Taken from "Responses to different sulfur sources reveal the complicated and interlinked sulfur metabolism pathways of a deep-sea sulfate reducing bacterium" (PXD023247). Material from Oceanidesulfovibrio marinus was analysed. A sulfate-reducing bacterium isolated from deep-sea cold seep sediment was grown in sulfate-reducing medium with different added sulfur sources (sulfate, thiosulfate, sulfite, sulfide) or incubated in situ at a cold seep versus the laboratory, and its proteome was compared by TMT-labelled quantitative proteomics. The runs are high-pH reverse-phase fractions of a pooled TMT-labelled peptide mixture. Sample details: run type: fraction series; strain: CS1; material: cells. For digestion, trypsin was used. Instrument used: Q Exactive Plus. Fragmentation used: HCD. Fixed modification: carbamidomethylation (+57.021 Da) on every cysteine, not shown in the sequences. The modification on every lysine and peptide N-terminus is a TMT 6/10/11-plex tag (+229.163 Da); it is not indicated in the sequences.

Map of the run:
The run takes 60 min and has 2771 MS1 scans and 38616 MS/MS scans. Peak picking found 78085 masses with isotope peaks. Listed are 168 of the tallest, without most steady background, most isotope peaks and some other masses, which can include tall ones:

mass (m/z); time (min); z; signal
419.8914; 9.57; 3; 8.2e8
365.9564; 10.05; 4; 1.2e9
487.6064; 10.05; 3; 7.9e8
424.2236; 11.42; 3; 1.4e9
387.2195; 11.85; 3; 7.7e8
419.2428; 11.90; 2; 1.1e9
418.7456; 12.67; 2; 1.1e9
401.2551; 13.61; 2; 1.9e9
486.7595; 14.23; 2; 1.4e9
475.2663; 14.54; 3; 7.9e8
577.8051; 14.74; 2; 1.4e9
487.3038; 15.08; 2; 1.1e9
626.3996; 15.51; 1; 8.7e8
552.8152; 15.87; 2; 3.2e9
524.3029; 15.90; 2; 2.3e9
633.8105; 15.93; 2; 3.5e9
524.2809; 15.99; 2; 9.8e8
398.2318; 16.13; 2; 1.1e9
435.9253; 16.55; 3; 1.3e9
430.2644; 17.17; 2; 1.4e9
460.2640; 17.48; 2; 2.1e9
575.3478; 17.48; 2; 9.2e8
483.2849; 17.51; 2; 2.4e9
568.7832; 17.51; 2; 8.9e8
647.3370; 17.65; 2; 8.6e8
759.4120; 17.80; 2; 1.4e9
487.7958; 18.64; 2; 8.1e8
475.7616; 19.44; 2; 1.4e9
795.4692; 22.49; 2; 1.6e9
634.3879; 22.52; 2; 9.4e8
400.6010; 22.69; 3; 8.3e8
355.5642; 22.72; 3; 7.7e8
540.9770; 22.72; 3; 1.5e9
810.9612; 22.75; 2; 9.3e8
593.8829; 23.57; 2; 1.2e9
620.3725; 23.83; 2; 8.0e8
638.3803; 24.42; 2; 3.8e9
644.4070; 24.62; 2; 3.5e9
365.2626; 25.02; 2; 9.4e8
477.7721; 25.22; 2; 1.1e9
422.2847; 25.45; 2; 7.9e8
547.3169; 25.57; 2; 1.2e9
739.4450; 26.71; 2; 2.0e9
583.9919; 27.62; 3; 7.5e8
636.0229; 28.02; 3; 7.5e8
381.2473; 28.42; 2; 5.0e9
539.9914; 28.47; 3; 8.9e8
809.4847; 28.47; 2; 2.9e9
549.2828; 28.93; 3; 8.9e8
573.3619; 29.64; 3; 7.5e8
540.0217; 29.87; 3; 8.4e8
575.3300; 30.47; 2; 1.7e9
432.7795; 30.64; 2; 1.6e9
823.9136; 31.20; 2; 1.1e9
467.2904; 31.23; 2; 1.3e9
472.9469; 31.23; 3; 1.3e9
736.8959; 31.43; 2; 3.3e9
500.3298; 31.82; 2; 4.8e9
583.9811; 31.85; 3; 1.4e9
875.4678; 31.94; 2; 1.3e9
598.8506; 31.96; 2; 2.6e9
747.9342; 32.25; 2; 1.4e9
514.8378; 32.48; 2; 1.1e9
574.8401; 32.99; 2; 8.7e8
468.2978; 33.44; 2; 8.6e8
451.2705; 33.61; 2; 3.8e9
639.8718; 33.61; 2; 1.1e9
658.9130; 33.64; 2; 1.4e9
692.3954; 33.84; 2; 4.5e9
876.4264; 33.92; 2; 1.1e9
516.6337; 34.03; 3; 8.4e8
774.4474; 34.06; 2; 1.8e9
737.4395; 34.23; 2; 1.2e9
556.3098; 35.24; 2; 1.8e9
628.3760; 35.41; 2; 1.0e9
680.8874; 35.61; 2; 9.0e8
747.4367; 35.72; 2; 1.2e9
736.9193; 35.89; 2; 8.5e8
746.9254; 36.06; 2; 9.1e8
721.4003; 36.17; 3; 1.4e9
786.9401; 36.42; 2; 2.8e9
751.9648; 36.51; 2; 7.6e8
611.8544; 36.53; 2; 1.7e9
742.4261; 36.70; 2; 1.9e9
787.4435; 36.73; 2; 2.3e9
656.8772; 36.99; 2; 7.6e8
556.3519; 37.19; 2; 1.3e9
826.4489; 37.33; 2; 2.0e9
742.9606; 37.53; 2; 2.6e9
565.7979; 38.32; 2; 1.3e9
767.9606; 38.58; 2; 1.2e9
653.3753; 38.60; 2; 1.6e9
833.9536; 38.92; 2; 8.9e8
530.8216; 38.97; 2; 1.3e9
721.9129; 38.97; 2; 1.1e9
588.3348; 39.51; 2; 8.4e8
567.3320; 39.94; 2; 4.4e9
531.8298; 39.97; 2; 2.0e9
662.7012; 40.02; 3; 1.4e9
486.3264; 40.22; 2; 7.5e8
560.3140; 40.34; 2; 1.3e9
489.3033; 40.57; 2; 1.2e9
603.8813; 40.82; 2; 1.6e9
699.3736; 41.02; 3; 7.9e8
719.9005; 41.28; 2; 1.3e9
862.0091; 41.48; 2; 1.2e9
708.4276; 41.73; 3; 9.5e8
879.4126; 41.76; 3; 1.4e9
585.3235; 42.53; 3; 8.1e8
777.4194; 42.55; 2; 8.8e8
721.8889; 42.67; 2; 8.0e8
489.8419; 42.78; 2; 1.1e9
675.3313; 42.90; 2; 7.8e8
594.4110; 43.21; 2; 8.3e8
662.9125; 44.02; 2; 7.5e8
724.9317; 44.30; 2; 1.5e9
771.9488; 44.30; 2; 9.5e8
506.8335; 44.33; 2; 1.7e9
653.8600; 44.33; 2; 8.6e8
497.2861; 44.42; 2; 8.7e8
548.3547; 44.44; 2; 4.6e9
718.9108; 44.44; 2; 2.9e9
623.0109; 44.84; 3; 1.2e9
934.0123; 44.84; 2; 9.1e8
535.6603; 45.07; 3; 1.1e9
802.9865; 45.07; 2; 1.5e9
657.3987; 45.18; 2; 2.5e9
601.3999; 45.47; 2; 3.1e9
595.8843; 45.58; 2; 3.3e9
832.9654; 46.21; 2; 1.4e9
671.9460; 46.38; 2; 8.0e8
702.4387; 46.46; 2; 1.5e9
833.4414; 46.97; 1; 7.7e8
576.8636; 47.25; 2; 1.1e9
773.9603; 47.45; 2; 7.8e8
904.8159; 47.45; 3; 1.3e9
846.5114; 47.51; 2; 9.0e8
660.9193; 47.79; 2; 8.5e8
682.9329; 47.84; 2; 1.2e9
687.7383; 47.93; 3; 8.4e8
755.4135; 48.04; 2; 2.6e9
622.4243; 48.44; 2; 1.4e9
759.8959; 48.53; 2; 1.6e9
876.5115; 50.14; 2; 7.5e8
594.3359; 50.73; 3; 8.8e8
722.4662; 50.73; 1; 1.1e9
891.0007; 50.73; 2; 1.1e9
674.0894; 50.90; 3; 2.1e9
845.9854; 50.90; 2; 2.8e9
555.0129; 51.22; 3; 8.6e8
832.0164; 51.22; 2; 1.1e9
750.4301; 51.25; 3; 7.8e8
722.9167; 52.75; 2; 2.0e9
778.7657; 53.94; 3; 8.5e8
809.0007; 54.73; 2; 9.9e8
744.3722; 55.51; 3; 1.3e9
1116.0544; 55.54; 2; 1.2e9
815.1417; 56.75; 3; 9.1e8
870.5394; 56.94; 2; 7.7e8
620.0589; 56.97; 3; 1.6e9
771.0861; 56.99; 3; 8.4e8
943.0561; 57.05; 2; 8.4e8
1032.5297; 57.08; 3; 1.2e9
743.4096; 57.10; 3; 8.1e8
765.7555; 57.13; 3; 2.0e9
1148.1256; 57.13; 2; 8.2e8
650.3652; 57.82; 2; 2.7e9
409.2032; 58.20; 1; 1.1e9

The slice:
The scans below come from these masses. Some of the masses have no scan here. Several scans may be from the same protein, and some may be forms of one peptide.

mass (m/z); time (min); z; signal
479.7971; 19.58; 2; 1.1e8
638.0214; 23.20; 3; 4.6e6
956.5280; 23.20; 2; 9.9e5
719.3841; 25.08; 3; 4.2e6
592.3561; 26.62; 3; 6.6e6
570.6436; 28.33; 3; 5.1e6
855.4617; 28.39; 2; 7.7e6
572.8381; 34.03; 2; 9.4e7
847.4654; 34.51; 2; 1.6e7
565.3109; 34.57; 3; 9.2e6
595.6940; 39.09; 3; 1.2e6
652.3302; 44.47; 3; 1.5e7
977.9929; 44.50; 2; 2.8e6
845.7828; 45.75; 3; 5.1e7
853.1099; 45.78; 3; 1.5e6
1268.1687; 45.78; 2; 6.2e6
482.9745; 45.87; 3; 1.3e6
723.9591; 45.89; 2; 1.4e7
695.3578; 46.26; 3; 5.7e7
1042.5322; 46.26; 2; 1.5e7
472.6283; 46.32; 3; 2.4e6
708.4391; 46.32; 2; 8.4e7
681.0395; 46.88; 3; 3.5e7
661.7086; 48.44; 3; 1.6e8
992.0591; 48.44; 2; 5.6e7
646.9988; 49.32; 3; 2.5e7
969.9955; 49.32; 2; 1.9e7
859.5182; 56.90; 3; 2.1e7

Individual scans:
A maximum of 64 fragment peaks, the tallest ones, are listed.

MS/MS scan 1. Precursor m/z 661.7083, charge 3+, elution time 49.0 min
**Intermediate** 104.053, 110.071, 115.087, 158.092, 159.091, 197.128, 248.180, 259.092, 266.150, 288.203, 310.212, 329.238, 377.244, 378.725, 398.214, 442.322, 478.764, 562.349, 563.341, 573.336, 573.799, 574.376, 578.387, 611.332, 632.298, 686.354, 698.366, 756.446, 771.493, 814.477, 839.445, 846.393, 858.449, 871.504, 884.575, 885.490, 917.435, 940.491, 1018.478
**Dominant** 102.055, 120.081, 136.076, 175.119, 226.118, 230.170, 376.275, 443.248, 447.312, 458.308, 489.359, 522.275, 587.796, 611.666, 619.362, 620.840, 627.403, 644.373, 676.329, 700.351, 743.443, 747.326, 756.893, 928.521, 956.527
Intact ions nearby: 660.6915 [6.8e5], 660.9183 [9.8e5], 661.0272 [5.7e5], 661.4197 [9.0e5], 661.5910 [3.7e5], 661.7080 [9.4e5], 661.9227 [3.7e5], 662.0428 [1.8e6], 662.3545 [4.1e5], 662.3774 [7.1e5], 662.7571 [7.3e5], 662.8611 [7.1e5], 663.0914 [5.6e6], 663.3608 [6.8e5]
Candidate: VIGQEEAVNAVADAVIR 0.99
Labelled peaks: imm. E (102.055), y1-17 (158.092), y1 (175.119), tag ion (230.170), y2 (288.203), b1 (329.238), b2 (442.322), y4 (458.308), y5 (573.336), b4 (627.403), y6 (644.373), y7 (743.443), b5 (756.446), y8 (814.477), b6 (885.490), y9 (928.521), b7 (956.527)

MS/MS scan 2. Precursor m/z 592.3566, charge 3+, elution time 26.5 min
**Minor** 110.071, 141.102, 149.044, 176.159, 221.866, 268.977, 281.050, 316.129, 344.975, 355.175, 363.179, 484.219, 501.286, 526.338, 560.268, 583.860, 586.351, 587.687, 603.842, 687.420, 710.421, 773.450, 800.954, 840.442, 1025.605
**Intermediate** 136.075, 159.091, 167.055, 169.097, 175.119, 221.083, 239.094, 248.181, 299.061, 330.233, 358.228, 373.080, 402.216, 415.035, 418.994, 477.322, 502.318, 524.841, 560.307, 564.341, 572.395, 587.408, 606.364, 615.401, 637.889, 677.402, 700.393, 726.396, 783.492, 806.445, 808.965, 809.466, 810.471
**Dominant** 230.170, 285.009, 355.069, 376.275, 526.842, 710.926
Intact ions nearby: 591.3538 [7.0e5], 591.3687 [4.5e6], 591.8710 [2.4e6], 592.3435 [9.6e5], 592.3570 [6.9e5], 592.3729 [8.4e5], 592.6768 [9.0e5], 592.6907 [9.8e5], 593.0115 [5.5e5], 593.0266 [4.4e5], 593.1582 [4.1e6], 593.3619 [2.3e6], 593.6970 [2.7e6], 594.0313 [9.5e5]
Candidate: GDVPESLKDK 0.90
Labelled peaks: tag ion (230.170), y1 (376.275), b2 (402.216), b3 (501.286), y5^2 (524.841), parent-18^3 (586.351), y7^2 (637.889), y8^2 (687.420), b9^2 (700.393)

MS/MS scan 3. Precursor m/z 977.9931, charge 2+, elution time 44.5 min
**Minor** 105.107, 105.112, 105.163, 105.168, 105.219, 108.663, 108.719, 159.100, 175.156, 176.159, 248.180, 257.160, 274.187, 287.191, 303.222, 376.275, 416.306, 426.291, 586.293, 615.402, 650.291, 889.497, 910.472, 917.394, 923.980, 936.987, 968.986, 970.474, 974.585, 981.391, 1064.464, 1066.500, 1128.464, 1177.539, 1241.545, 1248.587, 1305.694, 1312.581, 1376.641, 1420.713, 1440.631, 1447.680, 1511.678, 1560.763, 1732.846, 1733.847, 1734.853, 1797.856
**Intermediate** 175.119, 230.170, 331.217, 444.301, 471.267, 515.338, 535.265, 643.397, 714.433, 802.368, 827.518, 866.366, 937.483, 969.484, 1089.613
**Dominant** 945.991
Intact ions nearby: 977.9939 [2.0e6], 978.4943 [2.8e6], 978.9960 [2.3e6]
Candidate: TLAQALFDSEDNM[Oxidation]VR 0.99
Labelled peaks: y1 (175.119), tag ion (230.170), y2-17 (257.160), y2 (274.187), a1 (303.222), b1 (331.217), a2 (416.306), b2-18 (426.291), b2 (444.301), y4-64 (471.267), b3 (515.338), y4 (535.265), y5-64 (586.293), a4 (615.402), b4 (643.397), y5 (650.291), b5 (714.433), y7-64 (802.368), b6 (827.518), y7 (866.366), y8-64 (917.394), parent-64^2 (945.991), parent-18^2 (968.986), parent-17^2 (969.484), b7 (974.585), y8 (981.391), y9-64 (1064.464), b8 (1089.613), y9 (1128.464), y10-64 (1177.539), y10 (1241.545), y11-64 (1248.587), b10 (1305.694), y11 (1312.581), y12-64 (1376.641), b11 (1420.713), y12 (1440.631), y13-64 (1447.680), y13 (1511.678), y14-64 (1560.763)

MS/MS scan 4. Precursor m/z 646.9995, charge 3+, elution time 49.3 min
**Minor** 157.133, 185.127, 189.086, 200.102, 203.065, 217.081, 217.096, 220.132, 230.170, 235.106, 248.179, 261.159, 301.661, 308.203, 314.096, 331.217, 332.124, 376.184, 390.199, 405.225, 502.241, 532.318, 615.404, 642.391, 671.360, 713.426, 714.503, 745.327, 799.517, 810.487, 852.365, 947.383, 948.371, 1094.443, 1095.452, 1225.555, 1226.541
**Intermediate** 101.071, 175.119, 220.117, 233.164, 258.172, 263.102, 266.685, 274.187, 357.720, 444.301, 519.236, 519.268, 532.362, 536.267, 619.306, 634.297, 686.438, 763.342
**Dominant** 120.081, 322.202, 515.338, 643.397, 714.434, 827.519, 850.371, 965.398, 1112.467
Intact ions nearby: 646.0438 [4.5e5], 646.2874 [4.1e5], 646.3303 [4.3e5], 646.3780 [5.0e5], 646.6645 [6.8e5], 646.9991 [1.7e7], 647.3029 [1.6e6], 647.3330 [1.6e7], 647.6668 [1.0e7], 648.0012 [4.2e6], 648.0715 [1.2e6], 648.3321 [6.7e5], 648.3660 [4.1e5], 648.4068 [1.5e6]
Compared with scan 3, this peptide measures about 15.99 Da lighter. The peaks in common include scan 3's b1, b2, b3, b4, b5, b6, y1 and y2. Moved by the same mass: scan 3's y4 to 519.268, y5 to 634.297, y7 to 850.371, y8 to 965.398, y9 to 1112.467.
Candidate: TLAQALFDSEDNMVR 0.99
Labelled peaks: imm. Q (101.071), imm. F (120.081), int(LA-28) (157.133), y1 (175.119), int(LA) (185.127), int(SE-28) (189.086), int(AQ) (200.102), int(DS) (203.065), int(SE) (217.081), tag ion (230.170), int(LF-28) (233.164), int(FD-28) (235.106), int(LF) (261.159), int(FD) (263.102), y2 (274.187), b1 (331.217), int(LFD) (376.184), y3 (405.225), b2 (444.301), y4-17 (502.241), b3 (515.338), y4 (519.268), a4 (615.404), y5 (634.297), b4 (643.397), a5 (686.438), b5 (714.434), y6-18 (745.327), y6 (763.342), b6-17 (810.487), b6 (827.519), y7 (850.371), y8-18 (947.383), y8-17 (948.371), y8 (965.398), y9 (1112.467), y10 (1225.555)

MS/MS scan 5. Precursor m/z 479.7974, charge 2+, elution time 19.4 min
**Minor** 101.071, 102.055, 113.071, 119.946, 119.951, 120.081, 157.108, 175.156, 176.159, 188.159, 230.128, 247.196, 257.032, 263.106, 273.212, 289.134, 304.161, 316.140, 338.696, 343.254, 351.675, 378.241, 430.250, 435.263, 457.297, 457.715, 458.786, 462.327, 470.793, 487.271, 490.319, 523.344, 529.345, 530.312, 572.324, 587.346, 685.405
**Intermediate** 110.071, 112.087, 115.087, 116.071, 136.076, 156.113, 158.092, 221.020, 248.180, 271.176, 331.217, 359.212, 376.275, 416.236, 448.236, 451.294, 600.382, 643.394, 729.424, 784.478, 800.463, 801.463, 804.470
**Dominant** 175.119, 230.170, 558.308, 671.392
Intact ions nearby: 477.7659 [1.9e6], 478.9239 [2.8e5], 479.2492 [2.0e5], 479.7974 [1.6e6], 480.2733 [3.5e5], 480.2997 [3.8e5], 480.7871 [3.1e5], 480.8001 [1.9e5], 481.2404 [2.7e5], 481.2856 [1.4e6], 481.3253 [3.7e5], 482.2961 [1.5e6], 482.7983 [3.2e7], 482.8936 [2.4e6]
Candidate: EAGALIR 0.75; EAGAIIR 0.25
Mass alone cannot separate the I and L versions.
Labelled peaks under the best match: imm. E (102.055), imm. R-17 (112.087), y1-18 (157.108), y1-17 (158.092), y1 (175.119), tag ion (230.170), y2-17 (271.176), a1 (331.217), b1 (359.212), b2 (430.250), parent-18^2 (470.793), b3 (487.271), y5 (529.345), a4 (530.312), b4 (558.308), y6 (600.382), a5 (643.394), b5 (671.392), b6 (784.478)

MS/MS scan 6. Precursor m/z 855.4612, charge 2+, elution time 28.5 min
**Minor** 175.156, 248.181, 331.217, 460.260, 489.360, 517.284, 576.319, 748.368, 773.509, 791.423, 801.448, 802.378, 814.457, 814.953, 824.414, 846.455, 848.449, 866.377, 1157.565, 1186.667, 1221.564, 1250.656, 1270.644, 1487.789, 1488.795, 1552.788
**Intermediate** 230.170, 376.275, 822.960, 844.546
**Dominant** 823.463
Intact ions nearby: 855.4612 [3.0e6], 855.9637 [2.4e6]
Candidate: TEGSM[Oxidation]DAGNLLK 0.99
Labelled peaks: tag ion (230.170), b1 (331.217), y1 (376.275), b2 (460.260), y2 (489.360), b3 (517.284), y5 (773.509), b6-64 (802.378), parent-64^2 (823.463), y6 (844.546), parent-18^2 (846.455), b6 (866.377), b10-64 (1157.565), y10-64 (1186.667), b10 (1221.564), y10 (1250.656), b11-64 (1270.644)

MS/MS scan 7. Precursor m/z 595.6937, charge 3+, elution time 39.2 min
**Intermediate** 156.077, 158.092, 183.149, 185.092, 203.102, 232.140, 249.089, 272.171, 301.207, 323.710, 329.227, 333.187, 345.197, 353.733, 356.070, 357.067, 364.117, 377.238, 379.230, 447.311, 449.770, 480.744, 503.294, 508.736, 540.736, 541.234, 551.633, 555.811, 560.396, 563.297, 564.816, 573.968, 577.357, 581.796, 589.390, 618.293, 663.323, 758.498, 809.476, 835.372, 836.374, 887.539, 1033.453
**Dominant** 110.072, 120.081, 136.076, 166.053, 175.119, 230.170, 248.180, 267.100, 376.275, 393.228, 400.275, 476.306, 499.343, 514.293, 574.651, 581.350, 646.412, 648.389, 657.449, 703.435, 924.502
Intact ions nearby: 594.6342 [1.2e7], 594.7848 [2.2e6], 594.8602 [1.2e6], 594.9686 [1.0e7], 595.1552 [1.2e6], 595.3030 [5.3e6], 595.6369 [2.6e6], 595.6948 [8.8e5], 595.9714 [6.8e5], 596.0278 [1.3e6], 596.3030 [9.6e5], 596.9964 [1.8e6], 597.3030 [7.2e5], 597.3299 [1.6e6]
Candidate: YLAAHLETPLAK 0.99
Labelled peaks: imm. H (110.072), imm. Y (136.076), tag ion (230.170), y4^2 (329.227), y1 (376.275), b1 (393.228), y2 (447.311), b6^2 (449.770), b7^2 (514.293), b8-18^2 (555.811), y3 (560.396), b8^2 (564.816), b3 (577.357), b4 (648.389), y4 (657.449), y5 (758.498), y6 (887.539)
Probably mixed in: FVIGGPM[Oxidation]GDCGLTGR (3+), giving y1 (175.119), y2 (232.140), y3 (333.187), b2 (476.306), y5 (503.294), b3 (589.390), b4 (646.412), y6 (663.323), b5 (703.435), y8 (835.372)

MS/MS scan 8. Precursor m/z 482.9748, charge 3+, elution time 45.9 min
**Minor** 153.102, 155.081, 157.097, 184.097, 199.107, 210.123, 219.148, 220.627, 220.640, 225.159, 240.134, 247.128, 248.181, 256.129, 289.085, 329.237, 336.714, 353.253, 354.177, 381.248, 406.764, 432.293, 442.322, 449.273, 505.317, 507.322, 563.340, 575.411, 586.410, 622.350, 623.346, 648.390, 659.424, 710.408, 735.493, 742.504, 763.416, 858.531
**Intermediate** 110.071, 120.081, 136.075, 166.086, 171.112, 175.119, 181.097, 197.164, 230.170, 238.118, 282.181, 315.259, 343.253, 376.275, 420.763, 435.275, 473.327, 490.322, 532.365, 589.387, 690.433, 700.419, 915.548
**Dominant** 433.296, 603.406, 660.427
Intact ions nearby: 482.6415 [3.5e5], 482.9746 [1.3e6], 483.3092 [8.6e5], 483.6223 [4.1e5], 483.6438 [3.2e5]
Candidate: IFLGPTGVGK 0.99
Labelled peaks: imm. F (120.081), int(GP) (155.081), int(GV) (157.097), int(LG) (171.112), int(PT-18) (181.097), int(PT) (199.107), tag ion (230.170), int(GPT-18) (238.118), int(GPT) (256.129), a1 (315.259), y5-18^2 (336.714), b1 (343.253), y1 (376.275), y2 (433.296), b2 (490.322), y3 (532.365), a3 (575.411), y4 (589.387), b3 (603.406), b4 (660.427), y5 (690.433), b6 (858.531), b7 (915.548)

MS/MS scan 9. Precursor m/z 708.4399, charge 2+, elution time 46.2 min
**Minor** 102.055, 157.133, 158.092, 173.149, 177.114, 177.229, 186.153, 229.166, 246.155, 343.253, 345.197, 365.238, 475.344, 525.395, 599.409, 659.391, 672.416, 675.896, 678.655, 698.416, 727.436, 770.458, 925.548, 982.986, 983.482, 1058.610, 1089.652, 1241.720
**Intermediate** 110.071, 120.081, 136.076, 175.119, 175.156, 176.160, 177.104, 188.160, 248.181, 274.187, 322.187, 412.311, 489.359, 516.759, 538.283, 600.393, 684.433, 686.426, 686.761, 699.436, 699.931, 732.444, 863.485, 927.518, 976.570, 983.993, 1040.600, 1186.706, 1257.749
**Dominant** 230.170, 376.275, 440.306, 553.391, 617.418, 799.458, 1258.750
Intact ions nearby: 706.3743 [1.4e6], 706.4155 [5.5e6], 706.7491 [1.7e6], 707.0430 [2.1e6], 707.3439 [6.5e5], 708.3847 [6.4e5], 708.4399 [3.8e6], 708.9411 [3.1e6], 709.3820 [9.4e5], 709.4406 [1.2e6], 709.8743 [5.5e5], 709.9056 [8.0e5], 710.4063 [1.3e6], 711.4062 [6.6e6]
Candidate: PLLMDQLK 0.99
Labelled peaks: tag ion (230.170), y1 (376.275), a2 (412.311), b2 (440.306), y2 (489.359), a3 (525.395), b3 (553.391), y3-18 (599.409), y3-17 (600.393), y3 (617.418), b4 (684.433), parent-18^2 (699.436), parent-17^2 (699.931), y4 (732.444), b5 (799.458), y5 (863.485), b6 (927.518), y6 (976.570), b7 (1040.600), y7 (1089.652)

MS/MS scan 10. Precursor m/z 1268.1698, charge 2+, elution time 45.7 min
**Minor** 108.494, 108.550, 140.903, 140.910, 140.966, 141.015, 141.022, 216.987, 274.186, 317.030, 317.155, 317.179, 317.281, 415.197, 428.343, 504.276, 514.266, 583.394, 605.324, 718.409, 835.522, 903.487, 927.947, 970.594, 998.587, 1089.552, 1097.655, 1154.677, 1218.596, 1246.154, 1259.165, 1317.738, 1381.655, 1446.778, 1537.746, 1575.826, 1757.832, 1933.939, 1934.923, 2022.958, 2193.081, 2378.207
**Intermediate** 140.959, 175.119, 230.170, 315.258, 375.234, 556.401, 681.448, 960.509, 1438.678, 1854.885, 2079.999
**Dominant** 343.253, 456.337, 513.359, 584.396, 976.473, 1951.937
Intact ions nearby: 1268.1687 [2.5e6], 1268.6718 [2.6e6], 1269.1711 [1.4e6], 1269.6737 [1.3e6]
Candidate: LIGAPPGYVGYEEGGQLTETVR 0.99
Labelled peaks: y1 (175.119), tag ion (230.170), y2 (274.186), a1 (315.258), b1 (343.253), y3 (375.234), int(PPGY) (415.197), a2 (428.343), b2 (456.337), y4 (504.276), b3 (513.359), int(PPGYV) (514.266), a4 (556.401), b4 (584.396), y5 (605.324), b5 (681.448), y6 (718.409), b7 (835.522), y8 (903.487), y17^2 (927.947), y9 (960.509), a8 (970.594), y18^2 (976.473), b8 (998.587), y10 (1089.552), b9 (1097.655), b10 (1154.677), y11 (1218.596), parent-18^2 (1259.165), b11 (1317.738), y12 (1381.655), y13 (1438.678), b12 (1446.778), y14 (1537.746), b13 (1575.826), y16 (1757.832), y17 (1854.885), y18-18 (1933.939), y18-17 (1934.923), y18 (1951.937), y19 (2022.958), y20 (2079.999), y21 (2193.081)

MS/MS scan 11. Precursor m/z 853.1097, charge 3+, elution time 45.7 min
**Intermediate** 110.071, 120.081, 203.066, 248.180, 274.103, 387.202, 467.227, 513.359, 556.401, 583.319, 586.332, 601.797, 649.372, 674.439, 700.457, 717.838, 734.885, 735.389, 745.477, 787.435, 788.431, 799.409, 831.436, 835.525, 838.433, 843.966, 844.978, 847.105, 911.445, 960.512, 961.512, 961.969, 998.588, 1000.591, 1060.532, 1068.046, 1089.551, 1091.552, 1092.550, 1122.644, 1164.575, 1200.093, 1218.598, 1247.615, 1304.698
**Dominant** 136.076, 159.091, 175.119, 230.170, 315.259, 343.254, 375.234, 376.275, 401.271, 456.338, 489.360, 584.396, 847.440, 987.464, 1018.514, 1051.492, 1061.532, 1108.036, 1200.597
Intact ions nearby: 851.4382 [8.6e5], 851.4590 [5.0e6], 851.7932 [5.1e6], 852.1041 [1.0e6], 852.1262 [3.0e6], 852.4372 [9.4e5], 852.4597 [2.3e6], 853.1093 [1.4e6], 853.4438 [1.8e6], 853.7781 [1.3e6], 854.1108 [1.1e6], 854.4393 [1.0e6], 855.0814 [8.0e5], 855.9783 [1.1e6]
Candidate: LIGAPPGYVGYEEGGQLTETVR plus a sodium ion in place of a proton (+21.982 Da), site not determined 0.40
Labelled peaks: imm. Y (136.076), y1 (175.119), tag ion (230.170), a1 (315.259), b1 (343.254), y3 (375.234), b2 (456.338), b3 (513.359), a4 (556.401), b4 (584.396), b7 (835.525), parent-18^3 (847.105), parent-17^3 (847.440), y9 (960.512), y9 isotope (961.512), y18^2 (987.464), b8 (998.588), y20^2 (1051.492), y10 (1089.551), y21^2 (1108.036)

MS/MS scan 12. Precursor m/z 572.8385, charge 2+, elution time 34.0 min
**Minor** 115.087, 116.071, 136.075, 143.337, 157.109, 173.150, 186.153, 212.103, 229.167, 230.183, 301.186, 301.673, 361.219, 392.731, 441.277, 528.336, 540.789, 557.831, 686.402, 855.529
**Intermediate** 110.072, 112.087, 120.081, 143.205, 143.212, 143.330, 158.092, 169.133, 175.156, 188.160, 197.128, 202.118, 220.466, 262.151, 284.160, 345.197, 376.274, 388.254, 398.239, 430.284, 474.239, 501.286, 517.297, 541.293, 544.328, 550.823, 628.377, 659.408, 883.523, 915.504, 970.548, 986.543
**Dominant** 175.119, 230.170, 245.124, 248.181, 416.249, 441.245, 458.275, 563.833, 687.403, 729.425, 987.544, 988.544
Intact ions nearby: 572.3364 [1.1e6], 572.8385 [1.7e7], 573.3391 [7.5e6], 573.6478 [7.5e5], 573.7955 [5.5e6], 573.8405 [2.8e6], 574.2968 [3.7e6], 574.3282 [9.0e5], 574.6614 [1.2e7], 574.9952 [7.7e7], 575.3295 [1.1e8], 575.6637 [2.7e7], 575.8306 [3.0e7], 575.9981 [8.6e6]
Candidate: WTGIPVSR 0.99
Labelled peaks: imm. R-17 (112.087), y1-18 (157.109), y1-17 (158.092), int(PV-28) (169.133), y1 (175.119), int(PV) (197.128), tag ion (230.170), y2-17 (245.124), y2 (262.151), int(PVS) (284.160), y3 (361.219), a1 (388.254), b1 (416.249), y4-17 (441.245), y4 (458.275), b2 (517.297), parent-18^2 (563.833), y6 (628.377), a4 (659.408), b4 (687.403), y7 (729.425), a6 (855.529), b6 (883.523), b7 (970.548)

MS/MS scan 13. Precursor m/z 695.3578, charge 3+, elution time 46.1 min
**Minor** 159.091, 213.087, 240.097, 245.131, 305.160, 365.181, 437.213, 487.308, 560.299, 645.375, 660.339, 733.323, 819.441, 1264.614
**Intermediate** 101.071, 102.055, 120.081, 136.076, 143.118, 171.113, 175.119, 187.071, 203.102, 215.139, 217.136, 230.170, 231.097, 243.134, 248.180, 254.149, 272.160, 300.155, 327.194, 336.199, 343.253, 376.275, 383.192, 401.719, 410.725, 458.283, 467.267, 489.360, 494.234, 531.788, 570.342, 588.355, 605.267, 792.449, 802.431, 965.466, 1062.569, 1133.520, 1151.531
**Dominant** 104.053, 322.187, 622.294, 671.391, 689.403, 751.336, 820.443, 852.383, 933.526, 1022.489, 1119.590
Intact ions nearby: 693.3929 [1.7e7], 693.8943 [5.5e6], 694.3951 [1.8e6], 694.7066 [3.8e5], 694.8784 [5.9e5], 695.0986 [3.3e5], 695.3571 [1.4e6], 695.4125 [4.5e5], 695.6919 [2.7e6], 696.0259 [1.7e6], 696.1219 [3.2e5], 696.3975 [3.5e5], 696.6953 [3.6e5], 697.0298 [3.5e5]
Candidate: IGSTTMLEGITEQGDFR 0.99
Labelled peaks: imm. Q (101.071), imm. E (102.055), imm. M (104.053), imm. F (120.081), int(GI-28) (143.118), int(GI) (171.113), y1 (175.119), int(EG) (187.071), int(TT) (203.102), int(TE-18) (213.087), int(IT) (215.139), int(ML-28) (217.136), tag ion (230.170), int(TE) (231.097), int(LE) (243.134), int(ML) (245.131), int(GIT-18) (254.149), int(GIT) (272.160), int(LEG) (300.155), y2-17 (305.160), y2 (322.187), b1 (343.253), y3 (437.213), b3 (487.308), y4 (494.234), b4-18 (570.342), b4 (588.355), y5-17 (605.267), y5 (622.294), b5-18 (671.391), b5 (689.403), y6-18 (733.323), y6 (751.336), a6 (792.449), b6-18 (802.431), b6 (820.443), y7 (852.383), b7 (933.526), y8 (965.466), y9 (1022.489), b8 (1062.569), b9 (1119.590), y10-18 (1133.520), y10 (1151.531), y11 (1264.614)

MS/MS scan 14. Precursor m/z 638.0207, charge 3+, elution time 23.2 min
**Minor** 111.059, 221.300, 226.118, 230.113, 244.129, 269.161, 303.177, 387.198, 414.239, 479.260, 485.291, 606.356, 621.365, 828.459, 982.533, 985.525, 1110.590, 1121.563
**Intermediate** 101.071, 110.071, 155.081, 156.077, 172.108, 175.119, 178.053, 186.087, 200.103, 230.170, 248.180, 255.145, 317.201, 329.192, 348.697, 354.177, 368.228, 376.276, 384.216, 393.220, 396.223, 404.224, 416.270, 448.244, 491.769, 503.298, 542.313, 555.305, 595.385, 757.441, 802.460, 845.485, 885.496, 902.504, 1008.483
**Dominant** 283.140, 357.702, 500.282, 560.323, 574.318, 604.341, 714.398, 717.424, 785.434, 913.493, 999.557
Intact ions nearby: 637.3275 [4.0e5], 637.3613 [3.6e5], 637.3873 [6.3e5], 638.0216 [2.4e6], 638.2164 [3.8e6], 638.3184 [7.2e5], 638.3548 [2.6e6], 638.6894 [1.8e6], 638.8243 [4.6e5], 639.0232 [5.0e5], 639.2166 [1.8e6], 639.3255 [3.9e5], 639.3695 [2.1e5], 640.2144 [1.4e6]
Candidate: SVSGPGAQPGQITVTQR 0.99
Labelled peaks: imm. Q (101.071), int(GP) (155.081), int(AQ-28) (172.108), y1 (175.119), int(GQ) (186.087), int(AQ) (200.103), int(QP) (226.118), int(TQ) (230.113), tag ion (230.170), int(VSG) (244.129), int(QPG) (283.140), y2 (303.177), b1 (317.201), int(PGAQ) (354.177), y3-17 (387.198), int(PGQI) (396.223), y3 (404.224), y7-18^2 (414.239), b2 (416.270), b3-18 (485.291), y9-17^2 (491.769), y9^2 (500.282), b3 (503.298), b4-18 (542.313), y10-18^2 (555.305), b4 (560.323), y5 (604.341), b6 (714.398), y6 (717.424), a7 (757.441), b7 (785.434), y7-17 (828.459), y7 (845.485), a8 (885.496), y8 (902.504), b8 (913.493), y9-17 (982.533), y9 (999.557), y10-17 (1110.590)

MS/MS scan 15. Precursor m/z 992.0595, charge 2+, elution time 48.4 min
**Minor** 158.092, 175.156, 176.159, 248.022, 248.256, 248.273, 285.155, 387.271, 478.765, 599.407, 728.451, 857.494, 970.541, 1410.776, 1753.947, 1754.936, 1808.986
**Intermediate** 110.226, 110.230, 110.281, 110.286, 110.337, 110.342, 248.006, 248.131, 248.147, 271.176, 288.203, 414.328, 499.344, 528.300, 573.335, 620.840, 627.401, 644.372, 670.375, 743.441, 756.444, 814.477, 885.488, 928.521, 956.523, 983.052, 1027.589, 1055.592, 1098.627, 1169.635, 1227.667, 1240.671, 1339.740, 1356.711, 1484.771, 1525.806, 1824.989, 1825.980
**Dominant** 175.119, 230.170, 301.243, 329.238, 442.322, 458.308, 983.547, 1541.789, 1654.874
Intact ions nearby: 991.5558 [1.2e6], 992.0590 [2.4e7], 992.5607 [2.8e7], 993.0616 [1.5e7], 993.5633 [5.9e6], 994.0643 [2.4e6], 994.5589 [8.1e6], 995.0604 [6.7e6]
Same neutral mass as scan 1, in a different charge state. The peaks in common include that scan's y1, y2, y4, y5, y6, y7, y8 and y9.
Candidate: VIGQEEAVNAVADAVIR 0.99
Labelled peaks: y1-17 (158.092), y1 (175.119), tag ion (230.170), y2-17 (271.176), int(AVN) (285.155), y2 (288.203), a1 (301.243), b1 (329.238), y3 (387.271), a2 (414.328), b2 (442.322), y4 (458.308), b3 (499.344), y5 (573.335), a4 (599.407), b4 (627.401), y6 (644.372), a5 (728.451), y7 (743.441), b5 (756.444), y8 (814.477), a6 (857.494), b6 (885.488), y9 (928.521), b7 (956.523), parent-18^2 (983.052), parent-17^2 (983.547), y10 (1027.589), b8 (1055.592), y11 (1098.627), b9 (1169.635), y12 (1227.667), b10 (1240.671), b11 (1339.740), y13 (1356.711), b12 (1410.776), y14 (1484.771), b13 (1525.806), y15 (1541.789), y16 (1654.874), b16 (1808.986)

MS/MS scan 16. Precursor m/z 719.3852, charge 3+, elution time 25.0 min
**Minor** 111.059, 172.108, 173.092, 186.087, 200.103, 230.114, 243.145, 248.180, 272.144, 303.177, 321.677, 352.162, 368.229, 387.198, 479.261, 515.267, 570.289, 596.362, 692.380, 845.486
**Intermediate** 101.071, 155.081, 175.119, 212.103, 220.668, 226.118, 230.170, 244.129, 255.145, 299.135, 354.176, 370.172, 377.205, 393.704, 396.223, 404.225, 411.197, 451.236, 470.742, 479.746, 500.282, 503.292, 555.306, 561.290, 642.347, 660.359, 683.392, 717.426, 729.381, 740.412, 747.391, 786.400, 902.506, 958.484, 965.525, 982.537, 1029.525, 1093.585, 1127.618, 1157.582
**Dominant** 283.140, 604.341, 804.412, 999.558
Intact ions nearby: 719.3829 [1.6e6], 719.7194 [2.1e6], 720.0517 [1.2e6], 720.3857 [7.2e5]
Relative to scan 14, this peptide measures about 244.09 Da heavier. Shared peaks include that scan's y2, y3, y5, y6, y7, y8, y9 and y9^2. Moved by the same mass: that scan's b1 to 561.290 (b3 here), b2 to 660.359 (b4 here), b3 to 747.391 (b5 here), b4 to 804.412 (b6 here), b6 to 958.484 (b8 here).
Candidate: M[Oxidation]PSVSGPGAQPGQITVTQR 0.99
Labelled peaks: imm. Q (101.071), int(GP) (155.081), int(AQ-28) (172.108), y1 (175.119), int(GQ) (186.087), int(AQ) (200.103), int(GPG) (212.103), int(QP) (226.118), int(TQ) (230.114), tag ion (230.170), y4-18^2 (243.145), int(VSG) (244.129), int(QPG) (283.140), int(SGPG) (299.135), y2 (303.177), int(PGAQ) (354.176), b1 (377.205), y3-17 (387.198), int(PGQI) (396.223), y3 (404.225), int(QPGQ) (411.197), y9^2 (500.282), y4 (503.292), y10-18^2 (555.306), b3 (561.290), b4-64 (596.362), y5 (604.341), b4-18 (642.347), b4 (660.359), b5-64 (683.392), y6 (717.426), b5-18 (729.381), b6-64 (740.412), b5 (747.391), b6-18 (786.400), b6 (804.412), y7 (845.486), y8 (902.506), b8 (958.484), b9-64 (965.525), y9-17 (982.537), y9 (999.558), b9 (1029.525), b10-64 (1093.585), y10 (1127.618), b10 (1157.582)

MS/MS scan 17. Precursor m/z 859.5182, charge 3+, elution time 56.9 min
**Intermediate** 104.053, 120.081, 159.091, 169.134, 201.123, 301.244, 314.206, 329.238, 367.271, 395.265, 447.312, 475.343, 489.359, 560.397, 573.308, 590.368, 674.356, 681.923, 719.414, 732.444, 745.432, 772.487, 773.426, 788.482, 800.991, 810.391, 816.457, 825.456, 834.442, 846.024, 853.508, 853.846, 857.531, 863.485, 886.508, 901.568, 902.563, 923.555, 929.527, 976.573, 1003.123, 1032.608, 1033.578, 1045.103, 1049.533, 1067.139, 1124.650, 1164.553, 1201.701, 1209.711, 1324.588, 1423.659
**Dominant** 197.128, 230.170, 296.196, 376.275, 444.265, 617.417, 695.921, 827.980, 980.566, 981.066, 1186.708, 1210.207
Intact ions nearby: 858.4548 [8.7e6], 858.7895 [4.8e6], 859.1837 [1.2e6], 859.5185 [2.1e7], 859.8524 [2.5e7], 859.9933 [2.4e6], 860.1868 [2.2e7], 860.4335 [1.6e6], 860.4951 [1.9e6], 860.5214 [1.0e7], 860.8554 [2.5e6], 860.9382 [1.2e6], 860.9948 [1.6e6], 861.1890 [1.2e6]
Relative to scan 9, the neutral mass is about 1160.67 Da heavier. Recurring here: that scan's y1, y2, y3, y4, y5 and y6.
Candidate: VDETVLFKPLLMDQLK 0.99
Labelled peaks: imm. M (104.053), imm. F (120.081), int(TV) (201.123), tag ion (230.170), int(TVL-18) (296.196), a1 (301.244), int(TVL) (314.206), b1 (329.238), y1 (376.275), b2 (444.265), y2 (489.359), b3 (573.308), y3 (617.417), b4 (674.356), b8^2 (695.921), y4 (732.444), a5 (745.432), y9^2 (772.487), b5 (773.426), b10^2 (800.991), y10^2 (846.024), parent-18^3 (853.508), parent-17^3 (853.846), b11^2 (857.531), y5 (863.485), b6 (886.508), y11^2 (902.563), y6 (976.573), b13^2 (980.566), b13^2 isotope (981.066), b7 (1033.578), y14^2 (1067.139), y15^2 (1124.650), y8 (1186.708)

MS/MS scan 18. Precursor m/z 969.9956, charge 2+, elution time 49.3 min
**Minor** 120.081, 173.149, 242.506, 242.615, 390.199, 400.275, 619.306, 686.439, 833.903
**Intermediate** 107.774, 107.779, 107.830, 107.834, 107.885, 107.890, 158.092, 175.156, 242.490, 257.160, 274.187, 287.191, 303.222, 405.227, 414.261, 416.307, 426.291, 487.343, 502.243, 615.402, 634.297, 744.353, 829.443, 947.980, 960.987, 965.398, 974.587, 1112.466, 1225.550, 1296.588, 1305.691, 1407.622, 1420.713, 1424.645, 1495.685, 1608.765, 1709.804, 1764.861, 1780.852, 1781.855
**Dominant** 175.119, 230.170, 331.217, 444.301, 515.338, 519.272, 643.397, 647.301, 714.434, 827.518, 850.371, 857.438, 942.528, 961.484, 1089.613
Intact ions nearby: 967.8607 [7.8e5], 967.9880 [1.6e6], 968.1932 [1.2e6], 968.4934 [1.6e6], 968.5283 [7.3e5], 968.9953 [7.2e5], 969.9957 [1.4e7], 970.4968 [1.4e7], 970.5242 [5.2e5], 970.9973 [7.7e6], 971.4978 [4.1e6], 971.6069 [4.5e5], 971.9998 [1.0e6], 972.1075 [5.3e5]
Same neutral mass as scan 4, in a different charge state and at about the same time. The peaks in common include that scan's y2, y3, y4, y5, y7, y8, y9 and y10.
Candidate: TLAQALFDSEDNMVR 0.99
Labelled peaks: imm. F (120.081), y1-17 (158.092), y1 (175.119), tag ion (230.170), y2-17 (257.160), y2 (274.187), a1 (303.222), b1 (331.217), y3 (405.227), a2 (416.307), b2-18 (426.291), b2 (444.301), a3 (487.343), y4-17 (502.243), b3 (515.338), y4 (519.272), a4 (615.402), y5 (634.297), b4 (643.397), a5 (686.439), b5 (714.434), b6 (827.518), y7 (850.371), parent-18^2 (960.987), parent-17^2 (961.484), y8 (965.398), b7 (974.587), b8 (1089.613), y9 (1112.466), y10 (1225.550), y11 (1296.588), b10 (1305.691), y12-17 (1407.622), b11 (1420.713), y12 (1424.645), y13 (1495.685), y14 (1608.765), b14 (1764.861)

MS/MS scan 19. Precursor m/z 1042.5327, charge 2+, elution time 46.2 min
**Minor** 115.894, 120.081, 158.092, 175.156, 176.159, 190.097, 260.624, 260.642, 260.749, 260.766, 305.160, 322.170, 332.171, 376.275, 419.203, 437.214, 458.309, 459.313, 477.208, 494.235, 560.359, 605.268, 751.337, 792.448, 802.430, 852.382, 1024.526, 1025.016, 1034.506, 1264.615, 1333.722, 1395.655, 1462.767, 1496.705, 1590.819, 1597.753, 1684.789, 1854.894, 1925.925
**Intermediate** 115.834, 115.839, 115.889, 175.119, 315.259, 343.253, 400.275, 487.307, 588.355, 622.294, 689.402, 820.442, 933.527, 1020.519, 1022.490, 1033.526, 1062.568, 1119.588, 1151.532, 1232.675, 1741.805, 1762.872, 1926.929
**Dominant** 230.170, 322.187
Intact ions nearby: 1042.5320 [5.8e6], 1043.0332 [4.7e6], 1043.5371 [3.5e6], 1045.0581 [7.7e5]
The same neutral mass as scan 13, in a different charge state and at about the same time. The peaks in common include that scan's y3, y4, y5, y6, y7, y9, y10 and y11.
Candidate: IGSTTMLEGITEQGDFR 0.99
Labelled peaks: imm. F (120.081), y1-17 (158.092), y1 (175.119), tag ion (230.170), y2-17 (305.160), a1 (315.259), y2 (322.187), b1 (343.253), b2 (400.275), y3-18 (419.203), y3 (437.214), a3 (459.313), y4-17 (477.208), b3 (487.307), y4 (494.235), a4 (560.359), b4 (588.355), y5-17 (605.268), y5 (622.294), b5 (689.402), y6 (751.337), a6 (792.448), b6-18 (802.430), b6 (820.442), y7 (852.382), b7 (933.527), y9 (1022.490), parent-18^2 (1033.526), b8 (1062.568), b9 (1119.588), y10 (1151.532), b10 (1232.675), y11 (1264.615), b11 (1333.722), y12 (1395.655), b12 (1462.767), y13 (1496.705), b13 (1590.819), y14 (1597.753), y15 (1684.789), y16 (1741.805), b15 (1762.872)

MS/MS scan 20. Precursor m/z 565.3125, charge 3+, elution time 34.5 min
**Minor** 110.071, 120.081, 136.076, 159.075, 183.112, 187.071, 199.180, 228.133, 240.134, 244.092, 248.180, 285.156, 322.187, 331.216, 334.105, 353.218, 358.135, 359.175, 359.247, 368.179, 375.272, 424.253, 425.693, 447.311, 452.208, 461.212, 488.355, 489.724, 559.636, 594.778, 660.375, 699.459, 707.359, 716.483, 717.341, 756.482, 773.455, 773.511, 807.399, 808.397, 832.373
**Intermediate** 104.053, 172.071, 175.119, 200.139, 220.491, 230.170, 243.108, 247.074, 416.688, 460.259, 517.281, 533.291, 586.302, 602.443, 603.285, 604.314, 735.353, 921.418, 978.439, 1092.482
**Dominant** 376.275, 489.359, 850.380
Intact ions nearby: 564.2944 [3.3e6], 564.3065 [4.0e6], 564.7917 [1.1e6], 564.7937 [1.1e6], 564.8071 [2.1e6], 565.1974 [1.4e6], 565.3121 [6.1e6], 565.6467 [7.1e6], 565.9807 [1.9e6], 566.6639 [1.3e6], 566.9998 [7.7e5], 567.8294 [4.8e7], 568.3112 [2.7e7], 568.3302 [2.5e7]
Against scan 6, the neutral mass is about 15.99 Da lighter. Shared peaks include that scan's b1, b2, b3, y1, y2 and y5. Shifted by that mass: scan 6's b6 to 850.380.
Candidate: TEGSMDAGNLLK 0.99
Labelled peaks: imm. M (104.053), int(EG-28) (159.075), int(GN) (172.071), int(EG) (187.071), int(NL-28) (200.139), int(NL) (228.133), tag ion (230.170), int(AGN) (243.108), int(DAG) (244.092), int(MD) (247.074), int(GNL) (285.156), b1 (331.216), int(SMD) (334.105), int(DAGN) (358.135), y1-17 (359.247), y1 (376.275), b2 (460.259), y2 (489.359), b3 (517.281), parent-17^3 (559.636), b4-18 (586.302), y3 (602.443), b4 (604.314), y4-17 (699.459), a5 (707.359), y4 (716.483), b5-18 (717.341), b5 (735.353), y5-17 (756.482), y5 (773.511), b6-18 (832.373), b6 (850.380), b7 (921.418), b8 (978.439), b9 (1092.482)

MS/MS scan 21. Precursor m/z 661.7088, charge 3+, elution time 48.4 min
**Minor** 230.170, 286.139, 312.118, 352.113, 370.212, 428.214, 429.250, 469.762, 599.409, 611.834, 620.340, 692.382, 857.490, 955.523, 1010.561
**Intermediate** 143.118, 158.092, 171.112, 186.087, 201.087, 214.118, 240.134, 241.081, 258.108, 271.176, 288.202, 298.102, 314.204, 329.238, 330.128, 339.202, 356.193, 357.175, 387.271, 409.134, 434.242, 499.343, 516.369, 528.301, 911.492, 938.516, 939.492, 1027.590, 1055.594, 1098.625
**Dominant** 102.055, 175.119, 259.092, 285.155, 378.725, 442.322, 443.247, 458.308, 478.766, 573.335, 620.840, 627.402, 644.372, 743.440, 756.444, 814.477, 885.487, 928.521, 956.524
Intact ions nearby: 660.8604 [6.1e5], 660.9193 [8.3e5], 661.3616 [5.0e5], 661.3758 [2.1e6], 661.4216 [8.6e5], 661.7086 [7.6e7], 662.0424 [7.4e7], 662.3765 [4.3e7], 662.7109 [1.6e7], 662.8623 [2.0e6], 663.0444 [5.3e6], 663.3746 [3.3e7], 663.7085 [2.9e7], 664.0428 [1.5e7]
Same neutral mass as scan 15, at another charge and at about the same time. Shared peaks include scan 15's y4, y5, y6, y7, y8, y9, y10 and y11.
Candidate: VIGQEEAVNAVADAVIR 0.99
Labelled peaks: imm. E (102.055), int(IG-28) (143.118), y1-17 (158.092), int(IG) (171.112), y1 (175.119), int(GQ) (186.087), int(EA) (201.087), int(VN) (214.118), tag ion (230.170), int(EE-18) (241.081), int(QE) (258.108), int(EE) (259.092), y2-17 (271.176), int(AVN) (285.155), int(VAD) (286.139), y2 (288.202), int(EEA-18) (312.118), b1 (329.238), int(EEA) (330.128), int(AVNA) (356.193), int(AVAD) (357.175), y3 (387.271), int(IGQE) (428.214), b2 (442.322), y4 (458.308), b3 (499.343), y5 (573.335), a4 (599.409), b4 (627.402), y6 (644.372), y7 (743.440), b5 (756.444), y8 (814.477), a6 (857.490), b6 (885.487), y9-17 (911.492), y9 (928.521), b7-18 (938.516), b7-17 (939.492), b7 (956.524), y10-17 (1010.561), y10 (1027.590), b8 (1055.594), y11 (1098.625)

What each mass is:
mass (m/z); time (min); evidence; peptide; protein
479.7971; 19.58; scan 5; EAGALIR (I or L uncertain); clpB
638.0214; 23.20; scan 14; SVSGPGAQPGQITVTQR; clpB
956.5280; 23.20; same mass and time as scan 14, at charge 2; SVSGPGAQPGQITVTQR; clpB
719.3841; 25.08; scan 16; M[Oxidation]PSVSGPGAQPGQITVTQR; clpB
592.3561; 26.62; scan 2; GDVPESLKDK; clpB
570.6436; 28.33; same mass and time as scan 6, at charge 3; TEGSM[Oxidation]DAGNLLK; clpB
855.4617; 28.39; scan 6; TEGSM[Oxidation]DAGNLLK; clpB
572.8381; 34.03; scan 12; WTGIPVSR; clpB
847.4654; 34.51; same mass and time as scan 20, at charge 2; TEGSMDAGNLLK; clpB
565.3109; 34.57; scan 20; TEGSMDAGNLLK; clpB
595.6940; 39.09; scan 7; YLAAHLETPLAK; clpB
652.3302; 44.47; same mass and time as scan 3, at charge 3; TLAQALFDSEDNM[Oxidation]VR; clpB
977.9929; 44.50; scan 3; TLAQALFDSEDNM[Oxidation]VR; clpB
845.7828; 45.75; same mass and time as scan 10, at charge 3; LIGAPPGYVGYEEGGQLTETVR; clpB
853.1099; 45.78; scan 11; LIGAPPGYVGYEEGGQLTETVR, carrying a sodium ion in place of a proton (+21.982 Da) at an undetermined site (only a guess); clpB, if the peptide is right
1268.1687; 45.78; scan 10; LIGAPPGYVGYEEGGQLTETVR; clpB
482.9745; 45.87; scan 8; IFLGPTGVGK; clpB
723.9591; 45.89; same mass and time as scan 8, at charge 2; IFLGPTGVGK; clpB
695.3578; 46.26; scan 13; IGSTTMLEGITEQGDFR; clpB
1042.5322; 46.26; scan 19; IGSTTMLEGITEQGDFR; clpB
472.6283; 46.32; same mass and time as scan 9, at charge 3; PLLMDQLK; clpB
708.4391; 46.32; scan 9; PLLMDQLK; clpB
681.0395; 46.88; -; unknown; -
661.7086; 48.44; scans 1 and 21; VIGQEEAVNAVADAVIR; clpB
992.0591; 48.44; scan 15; VIGQEEAVNAVADAVIR; clpB
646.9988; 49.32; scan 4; TLAQALFDSEDNMVR; clpB
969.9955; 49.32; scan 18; TLAQALFDSEDNMVR; clpB
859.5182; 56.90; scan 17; VDETVLFKPLLMDQLK; clpB

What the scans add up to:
- Scans 1, 2, 3, 4, 5, 6, 7, 8, 9, 10, 12, 13, 14, 15, 16, 17, 18, 19, 20 and 21: 14 peptides of Chaperone protein ClpB (clpB, A0ABX6NDD3). These scans cover residues 71-89, 231-240, 294-305, 401-407, 555-562, 582-598, 614-623, 629-643, 658-679, 732-748, 771-786 and 834-845 of its 884 residues. Scan 11 may belong here too.